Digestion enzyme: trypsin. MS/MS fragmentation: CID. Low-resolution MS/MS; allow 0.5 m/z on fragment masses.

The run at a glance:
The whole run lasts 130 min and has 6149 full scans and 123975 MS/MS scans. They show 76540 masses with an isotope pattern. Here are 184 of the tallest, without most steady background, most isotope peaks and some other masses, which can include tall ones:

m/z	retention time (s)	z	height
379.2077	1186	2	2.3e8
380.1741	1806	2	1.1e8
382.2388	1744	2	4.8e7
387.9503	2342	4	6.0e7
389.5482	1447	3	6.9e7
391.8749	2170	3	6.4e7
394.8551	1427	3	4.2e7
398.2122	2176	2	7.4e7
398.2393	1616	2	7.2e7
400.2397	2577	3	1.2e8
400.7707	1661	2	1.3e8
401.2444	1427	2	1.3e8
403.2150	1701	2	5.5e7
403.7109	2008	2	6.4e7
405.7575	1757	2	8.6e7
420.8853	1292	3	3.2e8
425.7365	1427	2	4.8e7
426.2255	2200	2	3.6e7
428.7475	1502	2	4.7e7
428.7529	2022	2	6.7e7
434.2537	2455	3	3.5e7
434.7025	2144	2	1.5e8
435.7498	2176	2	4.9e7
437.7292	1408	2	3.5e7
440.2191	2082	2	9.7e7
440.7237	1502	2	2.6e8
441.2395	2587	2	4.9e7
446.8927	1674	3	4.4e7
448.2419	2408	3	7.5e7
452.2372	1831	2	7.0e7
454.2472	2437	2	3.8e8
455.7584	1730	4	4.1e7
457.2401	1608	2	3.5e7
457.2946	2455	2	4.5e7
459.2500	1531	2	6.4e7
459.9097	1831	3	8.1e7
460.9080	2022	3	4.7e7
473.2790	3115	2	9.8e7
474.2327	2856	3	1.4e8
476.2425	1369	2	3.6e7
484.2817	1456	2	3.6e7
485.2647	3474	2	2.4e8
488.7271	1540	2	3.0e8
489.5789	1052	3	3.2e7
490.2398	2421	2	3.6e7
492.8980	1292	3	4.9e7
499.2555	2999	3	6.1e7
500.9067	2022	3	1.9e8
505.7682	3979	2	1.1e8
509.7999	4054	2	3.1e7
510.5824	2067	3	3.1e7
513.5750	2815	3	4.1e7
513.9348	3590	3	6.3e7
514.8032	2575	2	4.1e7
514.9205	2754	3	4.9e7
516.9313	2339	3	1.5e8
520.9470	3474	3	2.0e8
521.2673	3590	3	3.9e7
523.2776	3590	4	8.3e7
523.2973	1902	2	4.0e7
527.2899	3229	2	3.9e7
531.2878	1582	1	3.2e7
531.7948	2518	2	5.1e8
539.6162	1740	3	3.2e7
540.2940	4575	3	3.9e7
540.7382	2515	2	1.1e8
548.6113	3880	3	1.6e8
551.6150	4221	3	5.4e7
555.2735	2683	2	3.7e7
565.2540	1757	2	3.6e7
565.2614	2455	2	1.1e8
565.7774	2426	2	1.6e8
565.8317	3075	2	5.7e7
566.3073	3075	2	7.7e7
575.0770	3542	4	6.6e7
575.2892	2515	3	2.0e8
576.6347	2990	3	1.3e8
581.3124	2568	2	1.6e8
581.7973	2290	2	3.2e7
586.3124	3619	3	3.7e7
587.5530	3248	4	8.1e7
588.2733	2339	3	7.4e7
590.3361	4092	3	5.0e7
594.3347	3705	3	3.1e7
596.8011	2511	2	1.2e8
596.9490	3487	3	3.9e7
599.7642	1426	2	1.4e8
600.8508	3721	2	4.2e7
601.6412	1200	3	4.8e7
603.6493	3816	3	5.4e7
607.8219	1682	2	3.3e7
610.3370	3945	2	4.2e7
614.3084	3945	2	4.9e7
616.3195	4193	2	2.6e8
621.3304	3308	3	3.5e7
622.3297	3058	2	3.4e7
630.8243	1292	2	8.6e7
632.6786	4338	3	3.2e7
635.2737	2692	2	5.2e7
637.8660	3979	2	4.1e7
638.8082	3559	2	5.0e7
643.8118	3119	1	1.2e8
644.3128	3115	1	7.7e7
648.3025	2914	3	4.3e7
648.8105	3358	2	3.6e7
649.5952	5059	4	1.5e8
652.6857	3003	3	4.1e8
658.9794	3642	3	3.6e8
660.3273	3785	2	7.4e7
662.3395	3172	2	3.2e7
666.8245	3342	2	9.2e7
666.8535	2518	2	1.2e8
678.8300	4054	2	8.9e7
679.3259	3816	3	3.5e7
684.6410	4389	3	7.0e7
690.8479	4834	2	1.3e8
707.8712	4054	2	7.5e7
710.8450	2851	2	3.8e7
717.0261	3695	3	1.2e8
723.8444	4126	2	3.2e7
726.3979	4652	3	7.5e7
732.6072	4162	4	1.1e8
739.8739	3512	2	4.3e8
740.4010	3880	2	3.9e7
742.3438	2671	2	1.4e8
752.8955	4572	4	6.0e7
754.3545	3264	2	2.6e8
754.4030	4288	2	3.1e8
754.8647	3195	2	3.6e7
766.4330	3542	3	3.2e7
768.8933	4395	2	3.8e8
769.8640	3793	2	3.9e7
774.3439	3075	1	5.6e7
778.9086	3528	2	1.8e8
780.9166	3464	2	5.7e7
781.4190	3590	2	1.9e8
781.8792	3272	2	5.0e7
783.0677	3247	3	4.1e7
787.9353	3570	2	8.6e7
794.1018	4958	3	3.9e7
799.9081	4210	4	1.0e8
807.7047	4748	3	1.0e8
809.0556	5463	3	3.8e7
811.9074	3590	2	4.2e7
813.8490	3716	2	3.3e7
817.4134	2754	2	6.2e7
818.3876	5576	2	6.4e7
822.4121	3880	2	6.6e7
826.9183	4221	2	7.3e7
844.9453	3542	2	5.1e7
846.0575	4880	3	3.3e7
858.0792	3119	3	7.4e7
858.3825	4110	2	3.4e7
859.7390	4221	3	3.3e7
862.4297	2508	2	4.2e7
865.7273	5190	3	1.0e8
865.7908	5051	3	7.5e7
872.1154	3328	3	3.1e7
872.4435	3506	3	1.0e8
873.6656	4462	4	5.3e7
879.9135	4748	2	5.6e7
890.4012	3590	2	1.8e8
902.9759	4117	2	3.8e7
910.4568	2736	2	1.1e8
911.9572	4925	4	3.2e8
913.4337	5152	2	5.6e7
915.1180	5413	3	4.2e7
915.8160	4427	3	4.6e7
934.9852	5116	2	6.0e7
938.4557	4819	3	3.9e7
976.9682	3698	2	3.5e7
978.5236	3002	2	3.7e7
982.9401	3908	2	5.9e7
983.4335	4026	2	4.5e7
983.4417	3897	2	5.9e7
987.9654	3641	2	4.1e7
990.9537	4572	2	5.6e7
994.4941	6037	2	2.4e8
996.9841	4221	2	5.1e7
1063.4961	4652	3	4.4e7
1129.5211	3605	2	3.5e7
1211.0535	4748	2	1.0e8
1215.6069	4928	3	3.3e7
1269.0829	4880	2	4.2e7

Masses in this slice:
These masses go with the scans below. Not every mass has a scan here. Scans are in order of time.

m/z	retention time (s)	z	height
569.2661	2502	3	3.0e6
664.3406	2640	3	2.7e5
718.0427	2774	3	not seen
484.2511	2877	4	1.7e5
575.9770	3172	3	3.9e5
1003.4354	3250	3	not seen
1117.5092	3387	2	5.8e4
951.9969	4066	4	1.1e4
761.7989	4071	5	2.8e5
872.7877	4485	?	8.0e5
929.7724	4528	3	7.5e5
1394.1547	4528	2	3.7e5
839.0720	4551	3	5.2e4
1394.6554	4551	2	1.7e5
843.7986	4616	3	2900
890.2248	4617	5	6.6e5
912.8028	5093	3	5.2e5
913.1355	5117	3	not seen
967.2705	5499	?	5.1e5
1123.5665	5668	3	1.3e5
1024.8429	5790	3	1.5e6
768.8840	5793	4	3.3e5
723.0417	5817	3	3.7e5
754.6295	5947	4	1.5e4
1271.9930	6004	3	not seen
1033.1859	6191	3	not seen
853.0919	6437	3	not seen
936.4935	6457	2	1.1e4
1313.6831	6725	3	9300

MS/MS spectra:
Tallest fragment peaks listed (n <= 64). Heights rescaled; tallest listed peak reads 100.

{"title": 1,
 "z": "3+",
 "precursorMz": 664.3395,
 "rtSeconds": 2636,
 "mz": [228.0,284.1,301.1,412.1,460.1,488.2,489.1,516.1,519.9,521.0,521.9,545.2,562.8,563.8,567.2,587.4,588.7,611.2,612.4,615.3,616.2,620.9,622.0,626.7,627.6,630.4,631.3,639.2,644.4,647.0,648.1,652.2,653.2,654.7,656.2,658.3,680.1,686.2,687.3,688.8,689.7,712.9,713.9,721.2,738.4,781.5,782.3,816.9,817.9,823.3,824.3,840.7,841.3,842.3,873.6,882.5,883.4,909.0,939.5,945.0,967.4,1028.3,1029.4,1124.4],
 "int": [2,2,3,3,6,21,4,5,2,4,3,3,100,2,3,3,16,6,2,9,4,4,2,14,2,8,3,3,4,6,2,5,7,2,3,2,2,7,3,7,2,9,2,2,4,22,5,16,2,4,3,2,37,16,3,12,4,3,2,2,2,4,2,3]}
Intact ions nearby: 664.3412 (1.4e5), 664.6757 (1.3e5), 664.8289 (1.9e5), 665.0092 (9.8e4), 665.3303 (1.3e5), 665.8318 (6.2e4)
Top candidate: INMAHLC(cam)IAGSHAVNGVAR
Probability correct: 99%
Peaks accounted for: 781.5: y15²⁺, 816.9: y16²⁺, 588.7: y17³⁺, 626.7: y18³⁺, 882.5: y17²⁺, 615.3: y6, 712.9: y14²⁺, 686.2: y7, 688.8: b13²⁺, 653.2: b12²⁺, 516.1: y5, 616.2: y6 iso1, 738.4: b14²⁺, 656.2: y13²⁺, 687.3: y7 iso1, 909.0: b18²⁺, 567.2: b5, 967.4: y10, 939.5: y18²⁺, 519.9: y11²⁺

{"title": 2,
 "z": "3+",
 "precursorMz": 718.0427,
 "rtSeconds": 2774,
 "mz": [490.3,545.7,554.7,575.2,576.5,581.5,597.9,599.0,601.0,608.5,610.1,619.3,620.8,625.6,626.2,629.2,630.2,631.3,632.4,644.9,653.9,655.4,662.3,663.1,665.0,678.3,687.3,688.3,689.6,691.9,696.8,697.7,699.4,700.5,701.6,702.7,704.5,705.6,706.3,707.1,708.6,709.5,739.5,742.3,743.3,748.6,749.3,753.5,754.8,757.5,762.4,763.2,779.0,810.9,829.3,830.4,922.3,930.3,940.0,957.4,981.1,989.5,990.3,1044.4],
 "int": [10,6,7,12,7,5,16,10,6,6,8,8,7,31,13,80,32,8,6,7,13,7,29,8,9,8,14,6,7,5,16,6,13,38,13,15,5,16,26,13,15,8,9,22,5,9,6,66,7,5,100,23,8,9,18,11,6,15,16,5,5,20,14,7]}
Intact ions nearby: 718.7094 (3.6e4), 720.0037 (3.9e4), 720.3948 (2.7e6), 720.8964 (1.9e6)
Top candidate: GHLRPAVFTESQSLPEEVR
Probability correct: 99%
Peaks accounted for: 762.4: b14²⁺, 629.2: y5, 753.5: b14-H2O²⁺, 630.2: y5 iso1, 662.3: b12²⁺, 706.3: b13²⁺, 742.3: y6, 989.5: b18²⁺, 829.3: y7, 696.8: b13-H2O²⁺, 940.0: b17²⁺, 830.4: y7 iso1, 490.3: b9²⁺, 810.9: b15²⁺, 1044.4: y9, 554.7: b10²⁺, 957.4: y8, 743.3: y6 iso1

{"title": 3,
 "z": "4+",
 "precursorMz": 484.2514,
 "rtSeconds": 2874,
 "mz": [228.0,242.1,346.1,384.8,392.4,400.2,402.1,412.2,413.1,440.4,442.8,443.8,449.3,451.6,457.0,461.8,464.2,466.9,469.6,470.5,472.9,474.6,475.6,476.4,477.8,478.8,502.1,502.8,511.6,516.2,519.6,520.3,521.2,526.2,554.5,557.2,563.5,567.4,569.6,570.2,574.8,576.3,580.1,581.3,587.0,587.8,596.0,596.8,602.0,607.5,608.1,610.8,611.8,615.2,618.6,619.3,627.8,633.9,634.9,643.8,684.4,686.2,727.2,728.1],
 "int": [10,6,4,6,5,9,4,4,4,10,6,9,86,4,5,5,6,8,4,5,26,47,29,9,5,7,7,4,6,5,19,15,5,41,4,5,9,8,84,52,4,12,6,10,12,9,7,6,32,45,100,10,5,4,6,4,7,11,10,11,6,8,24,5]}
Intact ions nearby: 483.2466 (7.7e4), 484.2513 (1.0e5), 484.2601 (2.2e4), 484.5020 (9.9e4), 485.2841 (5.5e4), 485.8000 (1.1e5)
Against scan 1, the neutral mass is about 57.02 Da lighter. Recurring here: scan 1's y5, y6 and y11²⁺. Shifted by that mass, divided by the ion's charge: scan 1's y14²⁺ to 684.4, y17³⁺ to 569.6, y18³⁺ to 608.1.
Top candidate: INMAHLCIAGSHAVNGVAR
Probability correct: 99%
Peaks accounted for: 608.1: y18³⁺, 569.6: y17³⁺, 526.2: y16³⁺, 519.6: y11²⁺, 576.3: y12²⁺, 228.0: b2, 567.4: b5 or y12-H2O²⁺, 684.4: y14²⁺, 516.2: y5, 615.2: y6

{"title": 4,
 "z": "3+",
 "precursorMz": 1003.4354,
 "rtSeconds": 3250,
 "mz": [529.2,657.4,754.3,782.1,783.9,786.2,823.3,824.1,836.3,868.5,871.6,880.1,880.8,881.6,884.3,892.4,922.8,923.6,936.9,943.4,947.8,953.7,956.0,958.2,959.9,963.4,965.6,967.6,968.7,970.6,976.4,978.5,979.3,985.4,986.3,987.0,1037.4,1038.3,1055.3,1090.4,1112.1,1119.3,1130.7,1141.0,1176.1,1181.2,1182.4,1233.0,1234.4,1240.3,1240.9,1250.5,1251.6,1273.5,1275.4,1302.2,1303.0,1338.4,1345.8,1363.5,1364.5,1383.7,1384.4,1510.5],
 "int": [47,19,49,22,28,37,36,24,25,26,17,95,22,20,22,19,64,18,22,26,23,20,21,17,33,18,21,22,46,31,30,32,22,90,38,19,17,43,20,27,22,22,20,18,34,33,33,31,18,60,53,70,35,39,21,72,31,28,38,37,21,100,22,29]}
Top candidate: LEYGGQTWHEHC(cam)FLC(cam)SGC(cam)EQPLGSR
Probability correct: 99%
Peaks accounted for: 1383.7: y23²⁺, 880.1: b14²⁺, 1302.2: y22²⁺, 1250.5: y11, 922.8: y23³⁺, 1240.3: b20²⁺, 754.3: y18³⁺, 529.2: y5, 968.7: y16²⁺, 1273.5: y21²⁺, 1345.8: b22²⁺, 1363.5: y12, 786.2: y7, 823.3: b13²⁺, 1251.6: y11 iso1, 1181.2: y19²⁺, 959.9: b15²⁺, 1510.5: y13, 1338.4: b11, 1090.4: y10, 868.5: y22³⁺, 836.3: y14²⁺, 1112.1: b18²⁺, 1364.5: y12 iso1, 1130.7: y18²⁺, 657.4: y6, 1037.4: y17²⁺

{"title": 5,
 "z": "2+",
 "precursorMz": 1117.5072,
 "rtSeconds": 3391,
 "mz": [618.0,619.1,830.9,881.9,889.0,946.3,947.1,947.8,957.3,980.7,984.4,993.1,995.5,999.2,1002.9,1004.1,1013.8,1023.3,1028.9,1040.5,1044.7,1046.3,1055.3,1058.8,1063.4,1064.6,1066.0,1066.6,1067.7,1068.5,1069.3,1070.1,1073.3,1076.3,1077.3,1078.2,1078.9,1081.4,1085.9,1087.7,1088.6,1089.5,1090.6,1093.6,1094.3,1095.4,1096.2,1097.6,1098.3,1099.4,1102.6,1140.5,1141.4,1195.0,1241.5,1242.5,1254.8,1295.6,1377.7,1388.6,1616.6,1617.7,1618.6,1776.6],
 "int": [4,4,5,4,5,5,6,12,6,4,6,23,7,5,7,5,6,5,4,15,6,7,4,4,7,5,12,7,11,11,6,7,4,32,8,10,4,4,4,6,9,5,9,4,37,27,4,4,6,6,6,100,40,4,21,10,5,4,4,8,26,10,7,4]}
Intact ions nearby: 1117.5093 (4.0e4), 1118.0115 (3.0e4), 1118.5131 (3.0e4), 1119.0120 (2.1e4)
Top candidate: AAGEEC(cam)PMFTPPGGETVEQVK
Probability correct: 90%
Peaks accounted for: 1140.5: y11, 1141.4: y11 iso1, 1094.3: b10, 1076.3: b10-H2O, 1095.4: b10 iso1, 1616.6: y15, 993.1: b9, 1241.5: y12, 1617.7: y15 iso1, 1242.5: y12 iso1, 1077.3: b10-H2O iso1, 1388.6: y13, 1046.3: y19²⁺, 946.3: y9, 889.0: y16²⁺, 618.0: b6, 1776.6: y16

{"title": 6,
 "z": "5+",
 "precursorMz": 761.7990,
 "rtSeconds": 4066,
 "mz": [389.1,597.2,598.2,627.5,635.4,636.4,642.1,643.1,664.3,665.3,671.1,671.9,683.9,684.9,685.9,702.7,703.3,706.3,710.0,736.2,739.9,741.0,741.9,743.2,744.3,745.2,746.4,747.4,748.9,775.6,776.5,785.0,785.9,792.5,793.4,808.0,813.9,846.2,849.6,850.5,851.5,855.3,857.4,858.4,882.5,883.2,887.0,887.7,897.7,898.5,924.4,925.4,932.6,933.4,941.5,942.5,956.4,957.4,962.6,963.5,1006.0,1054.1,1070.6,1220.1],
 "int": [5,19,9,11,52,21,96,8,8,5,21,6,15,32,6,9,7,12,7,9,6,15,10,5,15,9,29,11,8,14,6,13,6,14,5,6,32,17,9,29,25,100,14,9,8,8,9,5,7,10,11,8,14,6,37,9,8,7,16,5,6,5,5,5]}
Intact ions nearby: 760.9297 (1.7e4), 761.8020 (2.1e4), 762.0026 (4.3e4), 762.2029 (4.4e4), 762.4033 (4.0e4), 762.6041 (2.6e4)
Top candidate: LFQPSRPSLNLLDSPESPQDSQVPSVHVEVHLPR
Probability correct: 90%
Peaks accounted for: 642.1: y17³⁺, 635.4: y11²⁺, 941.5: b17²⁺, 684.9: y12²⁺, 813.9: y22³⁺, 962.6: y17²⁺, 683.9: b12²⁺, 792.5: y14²⁺, 775.6: y21³⁺, 932.6: b17-H2O²⁺, 785.0: b14²⁺, 627.5: b11²⁺, 849.6: y7, 748.9: y13²⁺, 1006.0: y18²⁺, 1220.1: y22²⁺, 1070.6: y19²⁺, 389.1: b3, 1054.1: b19²⁺

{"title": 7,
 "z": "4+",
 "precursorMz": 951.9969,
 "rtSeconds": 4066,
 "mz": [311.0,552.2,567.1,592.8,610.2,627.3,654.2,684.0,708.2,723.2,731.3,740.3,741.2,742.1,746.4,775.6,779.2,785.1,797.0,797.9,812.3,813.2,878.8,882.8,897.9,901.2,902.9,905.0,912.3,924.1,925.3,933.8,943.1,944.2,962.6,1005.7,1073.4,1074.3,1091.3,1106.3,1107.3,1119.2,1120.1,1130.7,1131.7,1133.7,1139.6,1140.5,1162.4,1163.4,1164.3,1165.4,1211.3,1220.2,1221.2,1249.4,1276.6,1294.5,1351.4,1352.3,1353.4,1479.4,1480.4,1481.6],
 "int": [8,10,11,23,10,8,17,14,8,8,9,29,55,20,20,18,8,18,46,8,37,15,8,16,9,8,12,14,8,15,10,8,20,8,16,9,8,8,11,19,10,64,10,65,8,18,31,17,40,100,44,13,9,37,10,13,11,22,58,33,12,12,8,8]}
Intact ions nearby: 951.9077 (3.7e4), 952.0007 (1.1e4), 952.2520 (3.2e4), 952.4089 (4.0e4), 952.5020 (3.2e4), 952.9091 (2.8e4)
Same neutral mass as scan 6, in a different charge state and at about the same time. The peaks in common include that scan's b11²⁺, b12²⁺, b14²⁺, y17²⁺, y21³⁺ and y22²⁺.
Top candidate: LFQPSRPSLNLLDSPESPQDSQVPSVHVEVHLPR
Probability correct: 90%
Peaks accounted for: 1119.2: y20²⁺, 1162.4: y21²⁺, 1220.2: y22²⁺, 1139.6: y31³⁺, 785.1: b14²⁺, 775.6: y21³⁺, 962.6: y17²⁺, 684.0: b12²⁺, 1276.6: y23²⁺, 897.9: b16²⁺, 627.3: b11²⁺, 708.2: y19-H2O³⁺

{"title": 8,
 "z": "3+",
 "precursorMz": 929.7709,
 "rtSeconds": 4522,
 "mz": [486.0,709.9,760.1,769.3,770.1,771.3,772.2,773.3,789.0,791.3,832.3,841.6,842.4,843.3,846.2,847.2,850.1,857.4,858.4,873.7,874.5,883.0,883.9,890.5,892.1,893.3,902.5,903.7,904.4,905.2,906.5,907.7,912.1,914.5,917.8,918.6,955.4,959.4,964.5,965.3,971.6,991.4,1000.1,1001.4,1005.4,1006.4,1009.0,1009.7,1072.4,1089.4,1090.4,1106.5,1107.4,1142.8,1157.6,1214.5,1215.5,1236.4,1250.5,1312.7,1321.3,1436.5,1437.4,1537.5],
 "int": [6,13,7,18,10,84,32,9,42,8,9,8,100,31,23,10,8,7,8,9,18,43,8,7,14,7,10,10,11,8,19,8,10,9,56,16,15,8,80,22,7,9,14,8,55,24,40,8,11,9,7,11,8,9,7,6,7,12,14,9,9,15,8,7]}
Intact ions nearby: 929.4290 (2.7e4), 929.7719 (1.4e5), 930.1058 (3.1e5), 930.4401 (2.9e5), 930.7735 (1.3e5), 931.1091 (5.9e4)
Top candidate: VDGDVC(cam)SLNEFSITGSTYAPEGEVLK
Probability correct: 90%
Peaks accounted for: 842.4: y8, 771.3: y7, 964.5: b18-H2O²⁺, 1005.4: y9, 883.0: b17-H2O²⁺, 789.0: b15-H2O²⁺, 1009.0: b19²⁺, 772.2: y7 iso1, 843.3: y8 iso1, 1006.4: y9 iso1, 846.2: b8, 769.3: b14²⁺, 1436.5: b13, 1000.1: b19-H2O²⁺, 892.1: b17²⁺, 1250.5: y12, 709.9: b13-H2O²⁺, 1236.4: b11, 1106.5: y10, 847.2: b8 iso1, 914.5: y17²⁺, 1089.4: b10 or y10-NH3, 832.3: b16-H2O²⁺, 1321.3: b25²⁺, 841.6: b16²⁺ or y16-NH3²⁺, 1107.4: y10 iso1, 1437.4: b13 iso1, 850.1: y16²⁺, 760.1: b14-H2O²⁺, 1537.5: b14, 971.6: y18²⁺, 486.0: b5

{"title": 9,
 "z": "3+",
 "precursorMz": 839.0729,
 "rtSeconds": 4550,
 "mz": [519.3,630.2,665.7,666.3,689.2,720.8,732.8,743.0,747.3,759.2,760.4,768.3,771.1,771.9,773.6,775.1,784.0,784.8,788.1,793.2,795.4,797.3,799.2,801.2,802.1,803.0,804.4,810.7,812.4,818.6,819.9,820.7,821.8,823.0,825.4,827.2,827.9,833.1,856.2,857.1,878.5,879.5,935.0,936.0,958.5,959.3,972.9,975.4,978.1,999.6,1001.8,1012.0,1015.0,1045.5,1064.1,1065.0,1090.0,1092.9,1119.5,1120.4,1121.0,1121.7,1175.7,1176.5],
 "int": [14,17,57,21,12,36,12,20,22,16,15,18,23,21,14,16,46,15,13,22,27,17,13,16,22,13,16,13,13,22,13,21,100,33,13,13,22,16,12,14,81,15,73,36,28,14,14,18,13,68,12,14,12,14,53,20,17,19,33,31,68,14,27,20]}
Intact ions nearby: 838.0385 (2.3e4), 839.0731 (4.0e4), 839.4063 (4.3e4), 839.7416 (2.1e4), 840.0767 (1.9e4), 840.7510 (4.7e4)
Top candidate: QFLEELLTTQ(deam)C(cam)DRFSQEEIK
Probability correct: 45%
Other possibilities: QFLEELLTTQC(cam)DRFSQ(deam)EEIK, probability 45%
The fragments leave the site open.
Peaks accounted for, taking the likeliest candidate: 821.8: y13²⁺, 878.5: y14²⁺, 935.0: y15²⁺, 999.6: y16²⁺ or b16²⁺, 1121.0: y18²⁺, 1064.1: y17²⁺ or b17²⁺, 720.8: y11²⁺, 1119.5: b18-H2O²⁺, 818.6: b13²⁺

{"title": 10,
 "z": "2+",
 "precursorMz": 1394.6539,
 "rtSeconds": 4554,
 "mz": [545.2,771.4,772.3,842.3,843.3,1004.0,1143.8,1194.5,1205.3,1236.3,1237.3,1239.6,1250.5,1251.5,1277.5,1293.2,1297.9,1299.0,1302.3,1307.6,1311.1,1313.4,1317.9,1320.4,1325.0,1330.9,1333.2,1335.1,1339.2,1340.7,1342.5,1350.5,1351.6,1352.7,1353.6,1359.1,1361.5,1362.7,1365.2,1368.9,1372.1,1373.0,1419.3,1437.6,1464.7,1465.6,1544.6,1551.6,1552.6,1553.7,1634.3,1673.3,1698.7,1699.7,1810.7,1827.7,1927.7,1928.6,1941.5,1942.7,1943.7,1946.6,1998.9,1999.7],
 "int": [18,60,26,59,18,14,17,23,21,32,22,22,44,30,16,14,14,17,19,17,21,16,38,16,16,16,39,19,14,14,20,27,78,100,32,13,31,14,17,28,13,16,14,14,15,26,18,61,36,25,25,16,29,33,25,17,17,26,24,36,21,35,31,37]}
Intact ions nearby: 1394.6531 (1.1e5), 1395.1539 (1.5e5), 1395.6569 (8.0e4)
Compared with scan 8, this peptide measures about 1.00 Da heavier. Recurring here: scan 8's y7, y8 and y12.
Top candidate: VDGDVC(cam)SLN(deam)EFSITGSTYAPEGEVLK
Probability correct: 65%
Other possibilities: VDGDVC(cam)SLNEFSITGSTYAPEGEVLK as its M+1 isotope, probability 20%; something unlisted, probability 15%
Either deamidation, or the instrument picked a heavier isotope.
Peaks accounted for, taking the likeliest candidate: 1351.6: y13, 1551.6: y15, 771.4: y7, 842.3: y8, 1250.5: y12, 1552.6: y15 iso1, 1942.7: y18, 1946.6: b18, 1699.7: y16 iso1, 1251.5: y12 iso1, 1698.7: y16, 772.3: y7 iso1, 1810.7: y17-NH3, 1943.7: y18 iso1, 843.3: y8 iso1, 545.2: y5, 1827.7: y17, 1464.7: y14

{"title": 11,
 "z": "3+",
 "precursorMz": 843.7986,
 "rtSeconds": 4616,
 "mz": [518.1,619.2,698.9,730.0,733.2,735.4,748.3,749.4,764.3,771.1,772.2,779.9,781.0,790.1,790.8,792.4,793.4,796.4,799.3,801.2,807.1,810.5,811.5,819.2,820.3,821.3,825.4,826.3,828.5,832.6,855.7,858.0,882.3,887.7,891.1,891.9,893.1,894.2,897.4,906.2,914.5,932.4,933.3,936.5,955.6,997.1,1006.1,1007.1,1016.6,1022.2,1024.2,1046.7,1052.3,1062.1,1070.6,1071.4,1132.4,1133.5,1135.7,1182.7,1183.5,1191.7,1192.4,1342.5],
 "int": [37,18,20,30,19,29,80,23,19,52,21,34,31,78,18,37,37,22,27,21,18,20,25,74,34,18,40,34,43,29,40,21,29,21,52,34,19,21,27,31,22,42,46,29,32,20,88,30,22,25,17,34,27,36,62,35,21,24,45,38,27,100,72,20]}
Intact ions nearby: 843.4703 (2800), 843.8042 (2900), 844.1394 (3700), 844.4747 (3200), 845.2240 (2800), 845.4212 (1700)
Top candidate: FSTVPKPDVVVQVSILAETEEIK as its M+1 isotope
Probability correct: 90%
Peaks accounted for: 1191.7: b22²⁺, 1006.1: b19²⁺, 748.3: y6, 819.2: y7, 1070.6: b20²⁺ or b10, 891.1: b17²⁺, 932.4: y8, 855.7: b16²⁺, 518.1: y4, 779.9: y14²⁺, 820.3: y7 iso1, 955.6: b18²⁺, 730.0: y13²⁺, 799.3: b15²⁺, 749.4: y6 iso1, 914.5: y8-H2O, 801.2: y7-H2O, 1132.4: y10, 698.9: b13²⁺ or y19³⁺, 997.1: b19-H2O²⁺, 619.2: y5

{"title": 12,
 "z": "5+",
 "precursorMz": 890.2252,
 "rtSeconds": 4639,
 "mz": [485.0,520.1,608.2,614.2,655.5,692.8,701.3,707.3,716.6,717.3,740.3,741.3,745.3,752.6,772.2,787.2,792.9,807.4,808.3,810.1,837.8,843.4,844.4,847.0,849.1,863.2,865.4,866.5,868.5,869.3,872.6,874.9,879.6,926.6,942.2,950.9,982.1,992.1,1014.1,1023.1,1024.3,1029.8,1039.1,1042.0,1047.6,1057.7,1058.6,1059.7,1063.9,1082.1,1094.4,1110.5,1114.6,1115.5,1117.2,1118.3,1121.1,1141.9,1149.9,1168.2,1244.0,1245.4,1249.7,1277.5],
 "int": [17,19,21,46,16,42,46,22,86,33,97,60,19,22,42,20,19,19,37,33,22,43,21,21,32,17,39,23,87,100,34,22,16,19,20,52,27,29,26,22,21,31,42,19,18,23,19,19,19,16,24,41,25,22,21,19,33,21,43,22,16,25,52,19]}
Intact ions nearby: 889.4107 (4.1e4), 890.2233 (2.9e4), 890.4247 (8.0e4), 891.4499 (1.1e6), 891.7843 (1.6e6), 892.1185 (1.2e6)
Top candidate: HEAFESDLAAHQDRVEQIAAIAQELNELDYHDAVNVNDR as its M+1 isotope
Probability correct: 55%
Other possibilities: HEAFESDLAAHQDRVEQ(deam)IAAIAQELNELDYHDAVNVNDR, probability 5%; HEAFESDLAAHQ(deam)DRVEQIAAIAQELNELDYHDAVNVNDR, probability 5%; something unlisted, probability 35%
Peaks accounted for, taking the likeliest candidate: 614.2: b5, 701.3: b6, 1149.9: y20²⁺ or y30³⁺, 1114.6: y19²⁺, 787.2: y7, 1277.5: b34³⁺

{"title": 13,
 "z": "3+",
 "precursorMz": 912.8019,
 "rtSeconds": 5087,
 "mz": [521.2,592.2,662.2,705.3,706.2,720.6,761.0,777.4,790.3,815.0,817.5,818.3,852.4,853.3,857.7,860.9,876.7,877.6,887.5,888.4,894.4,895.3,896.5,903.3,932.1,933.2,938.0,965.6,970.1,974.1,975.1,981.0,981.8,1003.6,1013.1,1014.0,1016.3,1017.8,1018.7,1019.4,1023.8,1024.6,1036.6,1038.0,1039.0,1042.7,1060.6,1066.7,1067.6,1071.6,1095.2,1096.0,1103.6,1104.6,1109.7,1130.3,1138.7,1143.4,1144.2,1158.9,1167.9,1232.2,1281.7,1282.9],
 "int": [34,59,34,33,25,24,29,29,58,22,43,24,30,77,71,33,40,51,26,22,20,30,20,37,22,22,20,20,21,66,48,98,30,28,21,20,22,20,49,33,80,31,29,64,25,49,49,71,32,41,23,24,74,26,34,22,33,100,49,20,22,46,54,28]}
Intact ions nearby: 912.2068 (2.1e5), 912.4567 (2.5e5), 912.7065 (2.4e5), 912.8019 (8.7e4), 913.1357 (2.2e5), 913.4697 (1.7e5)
Top candidate: RNDFQLIGIQDGYLSLLQDSGEVR
Probability correct: 99%
Peaks accounted for: 1103.6: y10, 974.1: b17²⁺, 1038.0: b18²⁺, 790.3: y7, 1281.7: b23²⁺, 1232.2: b22²⁺, 817.5: b14²⁺, 903.3: y8, 662.2: y6, 860.9: b15²⁺, 761.0: b13²⁺, 1104.6: y10 iso1, 887.5: b7, 1096.0: b19²⁺, 1016.3: y9, 1167.9: b21²⁺ or y21-NH3²⁺

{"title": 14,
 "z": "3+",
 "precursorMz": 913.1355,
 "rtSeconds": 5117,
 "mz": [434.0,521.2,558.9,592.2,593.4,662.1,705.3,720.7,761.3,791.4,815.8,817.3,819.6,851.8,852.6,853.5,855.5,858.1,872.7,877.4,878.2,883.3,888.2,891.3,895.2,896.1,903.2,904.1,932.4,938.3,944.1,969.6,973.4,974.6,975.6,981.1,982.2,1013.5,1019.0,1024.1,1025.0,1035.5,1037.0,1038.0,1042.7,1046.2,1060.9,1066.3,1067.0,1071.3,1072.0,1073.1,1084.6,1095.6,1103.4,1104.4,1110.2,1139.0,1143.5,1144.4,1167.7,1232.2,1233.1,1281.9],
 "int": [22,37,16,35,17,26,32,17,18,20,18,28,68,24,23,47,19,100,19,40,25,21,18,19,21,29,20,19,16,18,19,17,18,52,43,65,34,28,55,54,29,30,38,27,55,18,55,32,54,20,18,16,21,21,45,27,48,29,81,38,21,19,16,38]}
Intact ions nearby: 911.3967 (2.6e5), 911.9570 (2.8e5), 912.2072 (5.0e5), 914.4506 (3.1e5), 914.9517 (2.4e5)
Top candidate: RNDFQLIGIQDGYLSLLQDSGEVR as its M+1 isotope
Probability correct: 90%
Peaks accounted for: 1103.4: y10, 1281.9: b23²⁺, 1139.0: b20²⁺, 817.3: b14²⁺, 1104.4: y10 iso1, 662.1: y6, 1095.6: b19²⁺, 1232.2: b22²⁺, 761.3: b13²⁺

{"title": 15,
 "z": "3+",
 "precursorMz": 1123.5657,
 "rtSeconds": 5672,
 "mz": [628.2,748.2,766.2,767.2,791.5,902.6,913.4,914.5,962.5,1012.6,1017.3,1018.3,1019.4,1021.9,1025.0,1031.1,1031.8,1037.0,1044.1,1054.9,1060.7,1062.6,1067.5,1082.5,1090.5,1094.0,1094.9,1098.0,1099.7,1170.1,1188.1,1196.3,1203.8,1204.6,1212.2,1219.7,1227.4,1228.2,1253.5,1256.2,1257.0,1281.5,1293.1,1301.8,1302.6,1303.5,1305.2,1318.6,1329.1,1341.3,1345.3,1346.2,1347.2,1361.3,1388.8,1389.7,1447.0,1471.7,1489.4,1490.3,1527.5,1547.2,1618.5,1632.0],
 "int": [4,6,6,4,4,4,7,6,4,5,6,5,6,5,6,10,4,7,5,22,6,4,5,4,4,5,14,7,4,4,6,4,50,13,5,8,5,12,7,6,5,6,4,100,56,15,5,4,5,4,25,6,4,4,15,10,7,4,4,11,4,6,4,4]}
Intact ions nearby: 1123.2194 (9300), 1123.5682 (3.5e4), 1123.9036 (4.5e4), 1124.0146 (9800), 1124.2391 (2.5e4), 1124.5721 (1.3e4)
Top candidate: YILSDSSPVPEFPLAYLTSENRDVWAELR as its M+1 isotope
Probability correct: 90%
Peaks accounted for: 1301.8: y22²⁺, 1203.8: y20²⁺, 1345.3: y23²⁺, 1388.8: y24²⁺, 1017.3: y17²⁺, 766.2: b7, 1090.5: y18²⁺, 962.5: b9

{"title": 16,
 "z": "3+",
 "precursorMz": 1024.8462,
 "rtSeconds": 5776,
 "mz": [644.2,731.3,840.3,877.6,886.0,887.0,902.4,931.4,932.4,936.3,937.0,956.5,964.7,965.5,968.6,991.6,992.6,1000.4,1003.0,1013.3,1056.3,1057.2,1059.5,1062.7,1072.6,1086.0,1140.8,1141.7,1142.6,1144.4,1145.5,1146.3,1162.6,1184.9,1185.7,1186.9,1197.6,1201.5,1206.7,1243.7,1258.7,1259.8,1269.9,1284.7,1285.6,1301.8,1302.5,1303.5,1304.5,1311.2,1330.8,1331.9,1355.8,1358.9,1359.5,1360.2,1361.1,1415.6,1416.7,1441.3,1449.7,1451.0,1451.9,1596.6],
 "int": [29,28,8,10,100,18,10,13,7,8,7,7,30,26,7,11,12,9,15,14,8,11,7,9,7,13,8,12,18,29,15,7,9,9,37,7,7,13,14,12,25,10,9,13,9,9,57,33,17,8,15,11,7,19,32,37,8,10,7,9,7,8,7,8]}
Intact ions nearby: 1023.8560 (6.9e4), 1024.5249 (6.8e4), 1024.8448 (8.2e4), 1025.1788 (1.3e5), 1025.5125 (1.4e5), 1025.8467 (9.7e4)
Top candidate: MGVEAVMALLEGTPDTPAC(cam)VVSLSGNQAVR
Probability correct: 90%
Peaks accounted for: 886.0: y17²⁺, 1302.5: b13, 1303.5: b13 iso1, 964.7: y19²⁺, 644.2: y6, 1144.4: b11, 731.3: y7, 1142.6: y22²⁺, 1145.5: b11 iso1, 931.4: y9, 1201.5: b12, 1086.0: y21²⁺, 1243.7: y24²⁺ or b25²⁺, 902.4: b9, 1162.6: b23-H2O²⁺, 936.3: y18²⁺, 932.4: y9 iso1, 1449.7: b29²⁺

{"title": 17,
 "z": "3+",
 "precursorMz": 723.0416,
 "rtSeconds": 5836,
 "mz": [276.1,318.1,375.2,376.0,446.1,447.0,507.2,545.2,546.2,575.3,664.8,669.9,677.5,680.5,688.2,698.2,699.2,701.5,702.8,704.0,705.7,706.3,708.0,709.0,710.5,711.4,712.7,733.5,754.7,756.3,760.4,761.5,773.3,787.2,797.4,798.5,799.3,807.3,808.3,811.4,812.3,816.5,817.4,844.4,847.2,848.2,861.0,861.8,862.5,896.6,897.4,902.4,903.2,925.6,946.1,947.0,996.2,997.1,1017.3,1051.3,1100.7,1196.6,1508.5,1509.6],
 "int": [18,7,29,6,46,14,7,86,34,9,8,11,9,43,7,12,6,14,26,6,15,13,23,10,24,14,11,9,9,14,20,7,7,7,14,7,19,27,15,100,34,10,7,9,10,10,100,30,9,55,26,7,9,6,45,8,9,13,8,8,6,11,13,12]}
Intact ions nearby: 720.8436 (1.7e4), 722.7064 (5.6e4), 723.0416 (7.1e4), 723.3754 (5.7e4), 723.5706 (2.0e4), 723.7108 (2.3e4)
Top candidate: GFIQVYVDQVDEDIVAVTR as its M+1 isotope
Probability correct: 70%
Other possibilities: GFIQ(deam)VYVDQVDEDIVAVTR, probability 20%
Peaks accounted for, taking the likeliest candidate: 861.0: y15²⁺ or b15²⁺, 811.4: y14²⁺ or b14²⁺, 545.2: b5 or y5, 896.6: b16²⁺, 446.1: y4 or b4, 946.1: b17²⁺, 680.5: y12²⁺, 375.2: y3, 807.3: b7, 276.1: y2, 808.3: b7 iso1, 756.3: y7-NH3, 1508.5: b13, 1509.6: b13 iso1, 996.2: b18²⁺, 575.3: b10²⁺, 754.7: b13²⁺, 1017.3: y9, 773.3: y7, 318.1: b3, 688.2: b12-H2O²⁺, 902.4: y8, 376.0: y3 iso1

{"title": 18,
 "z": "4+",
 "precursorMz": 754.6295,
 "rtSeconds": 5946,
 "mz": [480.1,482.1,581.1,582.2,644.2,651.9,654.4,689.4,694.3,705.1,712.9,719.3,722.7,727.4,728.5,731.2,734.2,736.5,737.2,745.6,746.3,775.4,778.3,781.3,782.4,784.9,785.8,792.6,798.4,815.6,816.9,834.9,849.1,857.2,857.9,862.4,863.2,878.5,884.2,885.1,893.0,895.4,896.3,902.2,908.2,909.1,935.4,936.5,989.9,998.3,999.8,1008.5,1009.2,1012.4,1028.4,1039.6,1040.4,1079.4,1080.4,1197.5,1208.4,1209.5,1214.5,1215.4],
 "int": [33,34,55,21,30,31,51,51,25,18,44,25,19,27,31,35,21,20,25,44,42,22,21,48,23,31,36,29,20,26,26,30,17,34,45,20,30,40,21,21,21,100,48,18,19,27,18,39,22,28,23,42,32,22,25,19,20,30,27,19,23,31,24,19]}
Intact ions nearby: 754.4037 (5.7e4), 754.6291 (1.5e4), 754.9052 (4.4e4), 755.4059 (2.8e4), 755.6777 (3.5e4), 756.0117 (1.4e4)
Top candidate: MGVEAVMALLEGTPDTPACVVSLSGNQAVR
Probability correct: 35%
Other possibilities: something unlisted, probability 65%
Peaks accounted for: 936.5: y19²⁺, 731.2: y7, 857.2: b17²⁺, 644.2: y6, 908.2: y18²⁺

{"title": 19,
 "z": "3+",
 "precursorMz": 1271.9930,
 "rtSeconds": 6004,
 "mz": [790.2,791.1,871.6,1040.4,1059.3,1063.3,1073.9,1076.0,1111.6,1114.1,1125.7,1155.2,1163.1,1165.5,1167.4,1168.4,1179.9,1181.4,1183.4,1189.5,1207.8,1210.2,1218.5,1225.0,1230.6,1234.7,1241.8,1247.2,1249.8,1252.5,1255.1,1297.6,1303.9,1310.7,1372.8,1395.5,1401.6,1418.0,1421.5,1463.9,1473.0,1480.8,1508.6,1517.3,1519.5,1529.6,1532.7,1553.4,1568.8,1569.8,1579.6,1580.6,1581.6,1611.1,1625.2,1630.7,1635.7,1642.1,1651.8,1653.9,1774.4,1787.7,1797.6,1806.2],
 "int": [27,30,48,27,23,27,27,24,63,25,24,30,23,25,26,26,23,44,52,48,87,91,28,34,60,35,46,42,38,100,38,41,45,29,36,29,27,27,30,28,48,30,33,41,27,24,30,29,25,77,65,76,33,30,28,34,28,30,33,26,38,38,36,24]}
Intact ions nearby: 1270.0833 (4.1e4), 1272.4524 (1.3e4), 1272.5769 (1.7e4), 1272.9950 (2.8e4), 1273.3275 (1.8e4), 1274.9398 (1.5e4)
Top candidate: VWVN(deam)GNKPGFIQFLGETQFAPGQWAGIVLDEPIGK
Probability correct: 35%
Other possibilities: VWVNGNKPGFIQFLGETQFAPGQ(deam)WAGIVLDEPIGK, probability 15%; VWVNGNKPGFIQ(deam)FLGETQFAPGQWAGIVLDEPIGK, probability 5%; VWVNGN(deam)KPGFIQFLGETQFAPGQWAGIVLDEPIGK, probability 5%; something unlisted, probability 40%
The fragments leave the site open.
Peaks accounted for, taking the likeliest candidate: 1580.6: y15 iso1, 1579.6: y15, 1111.6: y11, 1473.0: b27²⁺, 1297.6: y12, 1787.7: b16, 1508.6: y28²⁺, 1040.4: y10, 790.2: y15²⁺, 1073.9: b19-NH3²⁺ or b19-H2O²⁺, 1806.2: b33²⁺

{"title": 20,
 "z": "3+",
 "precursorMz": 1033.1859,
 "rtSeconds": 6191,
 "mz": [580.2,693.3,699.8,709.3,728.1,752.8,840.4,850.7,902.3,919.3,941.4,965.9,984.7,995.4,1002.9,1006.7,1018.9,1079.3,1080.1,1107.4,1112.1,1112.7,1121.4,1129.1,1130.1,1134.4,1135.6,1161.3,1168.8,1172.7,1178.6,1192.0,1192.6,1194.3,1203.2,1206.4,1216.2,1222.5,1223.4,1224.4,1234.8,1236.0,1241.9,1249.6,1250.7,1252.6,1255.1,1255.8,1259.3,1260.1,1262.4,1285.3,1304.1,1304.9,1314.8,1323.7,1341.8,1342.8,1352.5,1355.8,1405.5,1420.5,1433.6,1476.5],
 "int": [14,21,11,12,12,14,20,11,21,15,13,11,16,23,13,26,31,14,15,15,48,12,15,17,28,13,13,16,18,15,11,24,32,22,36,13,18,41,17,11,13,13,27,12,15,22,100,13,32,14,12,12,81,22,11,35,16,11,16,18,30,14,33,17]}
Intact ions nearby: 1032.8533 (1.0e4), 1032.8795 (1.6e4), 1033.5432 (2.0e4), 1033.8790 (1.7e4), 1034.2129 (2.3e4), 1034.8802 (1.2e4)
Top candidate: DAAHLVNQDDPNVLEIWN(deam)LVFIQYNR
Probability correct: 30%
Other possibilities: DAAHLVNQDDPN(deam)VLEIWNLVFIQYNR, probability 15%; DAAHLVN(deam)QDDPNVLEIWNLVFIQYNR, probability 5%; DAAHLVNQ(deam)DDPNVLEIWNLVFIQYNR, probability 5%; something unlisted, probability 45%
The fragments leave the site open.
Peaks accounted for, taking the likeliest candidate: 1203.2: b21²⁺, 1323.7: b23²⁺, 1259.3: b22²⁺, 1405.5: b24²⁺, 693.3: y5, 840.4: y6, 1352.5: y22²⁺, 1080.1: b19²⁺, 580.2: y4, 965.9: b17²⁺, 1314.8: b23-H2O²⁺

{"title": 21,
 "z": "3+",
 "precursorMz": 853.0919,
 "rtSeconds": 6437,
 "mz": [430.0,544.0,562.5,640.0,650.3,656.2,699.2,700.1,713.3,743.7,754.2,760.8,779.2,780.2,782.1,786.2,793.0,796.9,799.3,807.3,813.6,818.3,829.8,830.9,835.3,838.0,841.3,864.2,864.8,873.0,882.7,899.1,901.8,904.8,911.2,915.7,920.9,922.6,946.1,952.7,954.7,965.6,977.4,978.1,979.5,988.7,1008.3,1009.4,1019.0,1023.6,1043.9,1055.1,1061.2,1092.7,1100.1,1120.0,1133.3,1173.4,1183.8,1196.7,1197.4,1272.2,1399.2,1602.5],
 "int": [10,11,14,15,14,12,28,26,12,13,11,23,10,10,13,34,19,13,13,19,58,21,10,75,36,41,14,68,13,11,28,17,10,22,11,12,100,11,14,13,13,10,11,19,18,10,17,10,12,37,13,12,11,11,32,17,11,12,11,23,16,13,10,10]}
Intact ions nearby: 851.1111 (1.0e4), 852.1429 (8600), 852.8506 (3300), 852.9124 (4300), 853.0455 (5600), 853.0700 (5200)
Top candidate: YC(cam)MFNDDIQGTASVAVAGILAALR as its M+1 isotope
Probability correct: 25%
Other possibilities: something unlisted, probability 75%
Peaks accounted for: 920.9: y19²⁺, 699.2: b5-NH3, 793.0: b14-H2O²⁺, 978.1: y20²⁺, 1197.4: y23²⁺, 954.7: y10, 713.3: y7, 1055.1: b20-H2O²⁺, 922.6: b17²⁺, 1602.5: b14

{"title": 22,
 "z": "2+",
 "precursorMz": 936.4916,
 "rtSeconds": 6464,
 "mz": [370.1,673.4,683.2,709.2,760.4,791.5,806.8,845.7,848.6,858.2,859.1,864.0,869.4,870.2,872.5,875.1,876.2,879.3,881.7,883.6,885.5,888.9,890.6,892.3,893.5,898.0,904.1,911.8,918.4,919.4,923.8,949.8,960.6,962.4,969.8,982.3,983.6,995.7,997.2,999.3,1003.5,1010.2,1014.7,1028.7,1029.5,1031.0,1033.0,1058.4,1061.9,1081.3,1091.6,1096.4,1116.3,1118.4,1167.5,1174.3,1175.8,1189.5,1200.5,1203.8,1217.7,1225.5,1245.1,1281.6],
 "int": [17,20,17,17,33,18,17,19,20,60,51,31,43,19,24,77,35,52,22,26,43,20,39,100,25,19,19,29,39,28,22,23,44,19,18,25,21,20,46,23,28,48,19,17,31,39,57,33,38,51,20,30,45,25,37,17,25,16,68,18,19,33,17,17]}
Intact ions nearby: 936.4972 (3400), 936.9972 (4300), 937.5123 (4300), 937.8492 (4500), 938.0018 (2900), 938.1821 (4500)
Top candidate: unassigned

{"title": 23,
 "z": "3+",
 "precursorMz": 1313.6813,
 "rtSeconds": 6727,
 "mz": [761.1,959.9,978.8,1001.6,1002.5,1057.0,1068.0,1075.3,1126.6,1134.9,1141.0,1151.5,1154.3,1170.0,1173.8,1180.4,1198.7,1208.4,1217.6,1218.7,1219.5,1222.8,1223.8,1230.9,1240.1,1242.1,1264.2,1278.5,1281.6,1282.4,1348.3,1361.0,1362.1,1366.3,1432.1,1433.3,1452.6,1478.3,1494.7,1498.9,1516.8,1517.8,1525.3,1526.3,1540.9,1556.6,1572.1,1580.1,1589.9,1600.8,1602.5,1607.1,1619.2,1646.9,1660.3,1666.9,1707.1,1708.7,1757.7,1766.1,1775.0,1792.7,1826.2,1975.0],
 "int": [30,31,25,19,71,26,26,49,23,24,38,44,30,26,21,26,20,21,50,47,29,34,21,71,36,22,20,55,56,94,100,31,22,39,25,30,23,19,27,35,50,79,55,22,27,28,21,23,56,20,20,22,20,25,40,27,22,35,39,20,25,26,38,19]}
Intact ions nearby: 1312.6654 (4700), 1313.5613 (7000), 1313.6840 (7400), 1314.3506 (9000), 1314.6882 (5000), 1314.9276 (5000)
Top candidate: FEAPEALFQPHLINVEGVGVAELLFN(deam)TIQAADIDTR
Probability correct: 20%
Other possibilities: FEAPEALFQPHLINVEGVGVAELLFNTIQAADIDTR as its M+1 isotope, probability 15%; FEAPEALFQ(deam)PHLINVEGVGVAELLFNTIQAADIDTR, probability 10%; FEAPEALFQPHLIN(deam)VEGVGVAELLFNTIQAADIDTR, probability 10%; something unlisted, probability 45%
Peaks accounted for, taking the likeliest candidate: 1517.8: y28²⁺, 1230.9: b23²⁺, 1002.5: y9, 1589.9: b29²⁺, 1516.8: b28-H2O²⁺, 1361.0: b25²⁺, 761.1: y7, 1775.0: b33²⁺ or y16-NH3, 1707.1: b15, 1766.1: b33-H2O²⁺

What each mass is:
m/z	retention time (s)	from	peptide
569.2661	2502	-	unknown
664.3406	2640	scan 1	INMAHLC(cam)IAGSHAVNGVAR
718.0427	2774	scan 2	GHLRPAVFTESQSLPEEVR
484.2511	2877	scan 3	INMAHLCIAGSHAVNGVAR
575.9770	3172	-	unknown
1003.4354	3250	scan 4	LEYGGQTWHEHC(cam)FLC(cam)SGC(cam)EQPLGSR
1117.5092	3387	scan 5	AAGEEC(cam)PMFTPPGGETVEQVK
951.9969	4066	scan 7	LFQPSRPSLNLLDSPESPQDSQVPSVHVEVHLPR
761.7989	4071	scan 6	LFQPSRPSLNLLDSPESPQDSQVPSVHVEVHLPR
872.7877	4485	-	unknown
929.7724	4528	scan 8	VDGDVC(cam)SLNEFSITGSTYAPEGEVLK
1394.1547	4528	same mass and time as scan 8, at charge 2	VDGDVC(cam)SLNEFSITGSTYAPEGEVLK
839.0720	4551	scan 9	QFLEELLTTQ(deam)C(cam)DRFSQEEIK (site uncertain)
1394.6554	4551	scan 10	VDGDVC(cam)SLN(deam)EFSITGSTYAPEGEVLK (uncertain)
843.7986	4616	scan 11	FSTVPKPDVVVQVSILAETEEIK as its M+1 isotope
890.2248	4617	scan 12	HEAFESDLAAHQDRVEQIAAIAQELNELDYHDAVNVNDR as its M+1 isotope (uncertain)
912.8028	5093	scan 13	RNDFQLIGIQDGYLSLLQDSGEVR
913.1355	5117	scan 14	RNDFQLIGIQDGYLSLLQDSGEVR as its M+1 isotope
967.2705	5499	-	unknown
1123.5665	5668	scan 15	YILSDSSPVPEFPLAYLTSENRDVWAELR as its M+1 isotope
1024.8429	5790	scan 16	MGVEAVMALLEGTPDTPAC(cam)VVSLSGNQAVR
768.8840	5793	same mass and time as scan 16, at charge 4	MGVEAVMALLEGTPDTPAC(cam)VVSLSGNQAVR
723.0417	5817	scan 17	GFIQVYVDQVDEDIVAVTR as its M+1 isotope (modification uncertain)
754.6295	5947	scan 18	MGVEAVMALLEGTPDTPACVVSLSGNQAVR (only a guess)
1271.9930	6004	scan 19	VWVN(deam)GNKPGFIQFLGETQFAPGQWAGIVLDEPIGK (only a guess)
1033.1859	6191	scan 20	DAAHLVNQDDPNVLEIWN(deam)LVFIQYNR (only a guess)
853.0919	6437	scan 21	YC(cam)MFNDDIQGTASVAVAGILAALR as its M+1 isotope (only a guess)
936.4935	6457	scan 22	unknown
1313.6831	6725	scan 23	FEAPEALFQPHLINVEGVGVAELLFN(deam)TIQAADIDTR (only a guess)